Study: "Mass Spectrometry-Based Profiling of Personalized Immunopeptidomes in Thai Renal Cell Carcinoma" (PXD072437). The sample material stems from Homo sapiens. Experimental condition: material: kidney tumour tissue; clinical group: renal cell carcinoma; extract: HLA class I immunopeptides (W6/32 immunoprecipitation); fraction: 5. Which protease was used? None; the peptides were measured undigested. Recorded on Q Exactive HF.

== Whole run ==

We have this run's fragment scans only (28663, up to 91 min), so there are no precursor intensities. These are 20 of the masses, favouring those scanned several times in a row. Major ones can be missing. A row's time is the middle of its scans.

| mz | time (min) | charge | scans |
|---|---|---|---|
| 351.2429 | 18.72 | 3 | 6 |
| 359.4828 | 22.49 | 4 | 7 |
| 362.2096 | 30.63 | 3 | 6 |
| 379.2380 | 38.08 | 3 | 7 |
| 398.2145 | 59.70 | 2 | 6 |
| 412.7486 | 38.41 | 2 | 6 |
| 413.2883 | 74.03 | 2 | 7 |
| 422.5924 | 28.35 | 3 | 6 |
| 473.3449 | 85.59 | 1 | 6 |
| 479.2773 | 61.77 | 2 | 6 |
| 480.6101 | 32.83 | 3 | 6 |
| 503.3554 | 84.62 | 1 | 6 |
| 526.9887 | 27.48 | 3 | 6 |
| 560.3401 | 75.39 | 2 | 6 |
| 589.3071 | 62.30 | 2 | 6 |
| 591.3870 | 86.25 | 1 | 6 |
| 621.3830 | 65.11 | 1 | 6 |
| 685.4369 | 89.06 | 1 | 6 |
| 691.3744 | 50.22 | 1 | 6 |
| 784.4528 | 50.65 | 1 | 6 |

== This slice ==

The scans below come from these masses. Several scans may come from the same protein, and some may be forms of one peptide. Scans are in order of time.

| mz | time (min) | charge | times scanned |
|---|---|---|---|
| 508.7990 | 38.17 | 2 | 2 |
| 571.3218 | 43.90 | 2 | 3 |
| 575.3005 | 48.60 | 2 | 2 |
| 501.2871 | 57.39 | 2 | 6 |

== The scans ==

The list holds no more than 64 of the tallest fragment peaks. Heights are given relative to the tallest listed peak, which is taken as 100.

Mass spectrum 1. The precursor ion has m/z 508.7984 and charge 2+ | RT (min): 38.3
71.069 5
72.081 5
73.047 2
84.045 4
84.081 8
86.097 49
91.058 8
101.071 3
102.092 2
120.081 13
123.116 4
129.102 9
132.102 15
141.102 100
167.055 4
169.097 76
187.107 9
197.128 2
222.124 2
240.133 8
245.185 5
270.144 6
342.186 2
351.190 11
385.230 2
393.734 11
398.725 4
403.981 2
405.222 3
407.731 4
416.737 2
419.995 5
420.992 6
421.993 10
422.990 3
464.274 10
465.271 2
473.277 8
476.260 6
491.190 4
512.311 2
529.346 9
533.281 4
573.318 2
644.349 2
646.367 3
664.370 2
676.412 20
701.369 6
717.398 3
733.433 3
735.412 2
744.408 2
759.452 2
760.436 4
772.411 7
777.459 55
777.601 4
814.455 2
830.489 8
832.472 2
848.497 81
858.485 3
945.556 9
Shortlist:
  APATFRQLL (confidence 0.99)
Protein: N-acetyltransferase 8 (NAT8, Q9UHE5)
Fragment matches: 141.102 -> a2; 848.497 -> y7; 169.097 -> b2; 777.459 -> y6; 86.097 -> immonium L/I; 676.412 -> y5; 132.102 -> y1; 120.081 -> immonium F; 464.274 -> y8-H2O++; 529.346 -> y4; 945.556 -> y8; 240.133 -> b3; 830.489 -> y7-H2O; 473.277 -> y8++; 772.411 -> b7; 701.369 -> PATFRQ internal; 476.260 -> ATFR internal; 270.144 -> PAT internal; 245.185 -> y2; 533.281 -> TFRQ internal; 84.045 -> immonium Q-NH3; 760.436 -> y6-NH3; 405.222 -> TFR internal; 101.071 -> immonium Q; 744.408 -> a7; 222.124 -> b3-H2O; 644.349 -> b6; 759.452 -> y6-H2O

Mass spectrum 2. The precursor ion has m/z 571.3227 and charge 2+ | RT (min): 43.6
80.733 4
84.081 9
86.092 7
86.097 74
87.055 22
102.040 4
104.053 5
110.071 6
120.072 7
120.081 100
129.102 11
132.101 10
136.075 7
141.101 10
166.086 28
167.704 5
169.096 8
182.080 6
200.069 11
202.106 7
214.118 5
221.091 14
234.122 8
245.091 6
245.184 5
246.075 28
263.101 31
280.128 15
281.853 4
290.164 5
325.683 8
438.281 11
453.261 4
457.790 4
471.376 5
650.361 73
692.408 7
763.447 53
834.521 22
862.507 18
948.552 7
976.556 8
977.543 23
Shortlist:
  APIRPDIVNF (confidence 0.95)
Protein: Large ribosomal subunit protein uL4 (RPL4, P36578)
Fragment matches: 120.081 -> immonium F; 86.097 -> immonium L/I; 650.361 -> b6; 763.447 -> b7; 263.101 -> y2-NH3; 166.086 -> y1; 834.521 -> a8; 87.055 -> immonium N; 862.507 -> b8; 280.128 -> y2; 438.281 -> b4; 141.101 -> a2; 169.096 -> b2; 325.683 -> b6++; 976.556 -> b9; 692.408 -> PIRPDI internal; 948.552 -> a9; 214.118 -> VN internal

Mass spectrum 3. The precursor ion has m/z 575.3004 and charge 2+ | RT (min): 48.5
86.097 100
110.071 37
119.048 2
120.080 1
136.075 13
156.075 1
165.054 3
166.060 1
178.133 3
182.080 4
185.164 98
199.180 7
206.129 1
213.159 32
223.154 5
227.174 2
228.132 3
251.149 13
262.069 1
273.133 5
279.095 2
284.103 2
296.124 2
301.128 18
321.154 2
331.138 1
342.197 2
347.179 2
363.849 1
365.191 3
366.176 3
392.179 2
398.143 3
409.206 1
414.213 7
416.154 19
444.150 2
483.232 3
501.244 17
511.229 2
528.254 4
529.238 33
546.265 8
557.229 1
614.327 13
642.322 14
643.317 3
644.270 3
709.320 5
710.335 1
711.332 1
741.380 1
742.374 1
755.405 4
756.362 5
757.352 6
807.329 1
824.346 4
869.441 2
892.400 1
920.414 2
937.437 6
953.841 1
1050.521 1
Shortlist:
  VLLDYHLNY (confidence 0.99)
Protein: Fragile X messenger ribonucleoprotein 1 (FMR1, Q06787)
Fragment matches: 86.097 -> immonium L/I; 185.164 -> a2; 110.071 -> immonium H; 529.238 -> y4-NH3; 213.159 -> b2; 416.154 -> DYH internal; 301.128 -> YH internal; 136.075 -> immonium Y; 251.149 -> HL internal; 546.265 -> y4; 414.213 -> YHL internal; 199.180 -> LL-CO internal; 937.437 -> y7; 223.154 -> HL-CO internal; 709.320 -> y5; 273.133 -> YH-CO internal; 824.346 -> y6; 528.254 -> y4-H2O; 182.080 -> y1; 365.191 -> HLN internal; 228.132 -> LN internal; 296.124 -> y2; 227.174 -> LL internal; 392.179 -> y3-NH3; 920.414 -> y7-NH3; 279.095 -> y2-NH3; 807.329 -> y6-NH3; 409.206 -> y3; 1050.521 -> y8

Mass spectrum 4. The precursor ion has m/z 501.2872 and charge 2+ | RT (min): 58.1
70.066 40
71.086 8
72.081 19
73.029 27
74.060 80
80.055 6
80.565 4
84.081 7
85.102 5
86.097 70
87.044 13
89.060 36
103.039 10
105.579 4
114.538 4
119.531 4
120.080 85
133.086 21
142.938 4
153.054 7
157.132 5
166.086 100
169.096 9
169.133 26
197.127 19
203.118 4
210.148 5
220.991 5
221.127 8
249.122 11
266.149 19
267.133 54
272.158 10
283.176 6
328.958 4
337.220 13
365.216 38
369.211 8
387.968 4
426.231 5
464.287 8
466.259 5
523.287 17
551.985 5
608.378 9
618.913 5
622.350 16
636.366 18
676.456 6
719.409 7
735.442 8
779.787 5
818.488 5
Shortlist:
  VPPAVTGITF (confidence 0.95)
Protein: Fructose-bisphosphate aldolase A (ALDOA, P04075)
Fragment matches: 166.086 -> y1; 120.080 -> immonium F; 74.060 -> immonium T; 86.097 -> immonium L/I; 267.133 -> y2; 70.066 -> immonium P; 365.216 -> b4; 169.133 -> a2; 266.149 -> PPA internal; 72.081 -> immonium V; 197.127 -> b2; 523.287 -> PPAVTG internal; 622.350 -> b7; 337.220 -> a4; 249.122 -> y2-H2O; 272.158 -> AVT internal; 169.096 -> PA internal; 735.442 -> b8; 464.287 -> b5; 369.211 -> PAVT internal; 426.231 -> PAVTG internal

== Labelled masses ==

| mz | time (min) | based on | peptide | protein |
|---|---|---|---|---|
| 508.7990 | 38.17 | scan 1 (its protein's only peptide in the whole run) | APATFRQLL | NAT8 (rests on one peptide) |
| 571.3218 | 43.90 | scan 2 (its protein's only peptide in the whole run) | APIRPDIVNF | RPL4 (rests on one peptide) |
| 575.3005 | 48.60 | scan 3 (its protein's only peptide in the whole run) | VLLDYHLNY | FMR1 (rests on one peptide) |
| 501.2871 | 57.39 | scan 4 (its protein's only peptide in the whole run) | VPPAVTGITF | ALDOA (rests on one peptide) |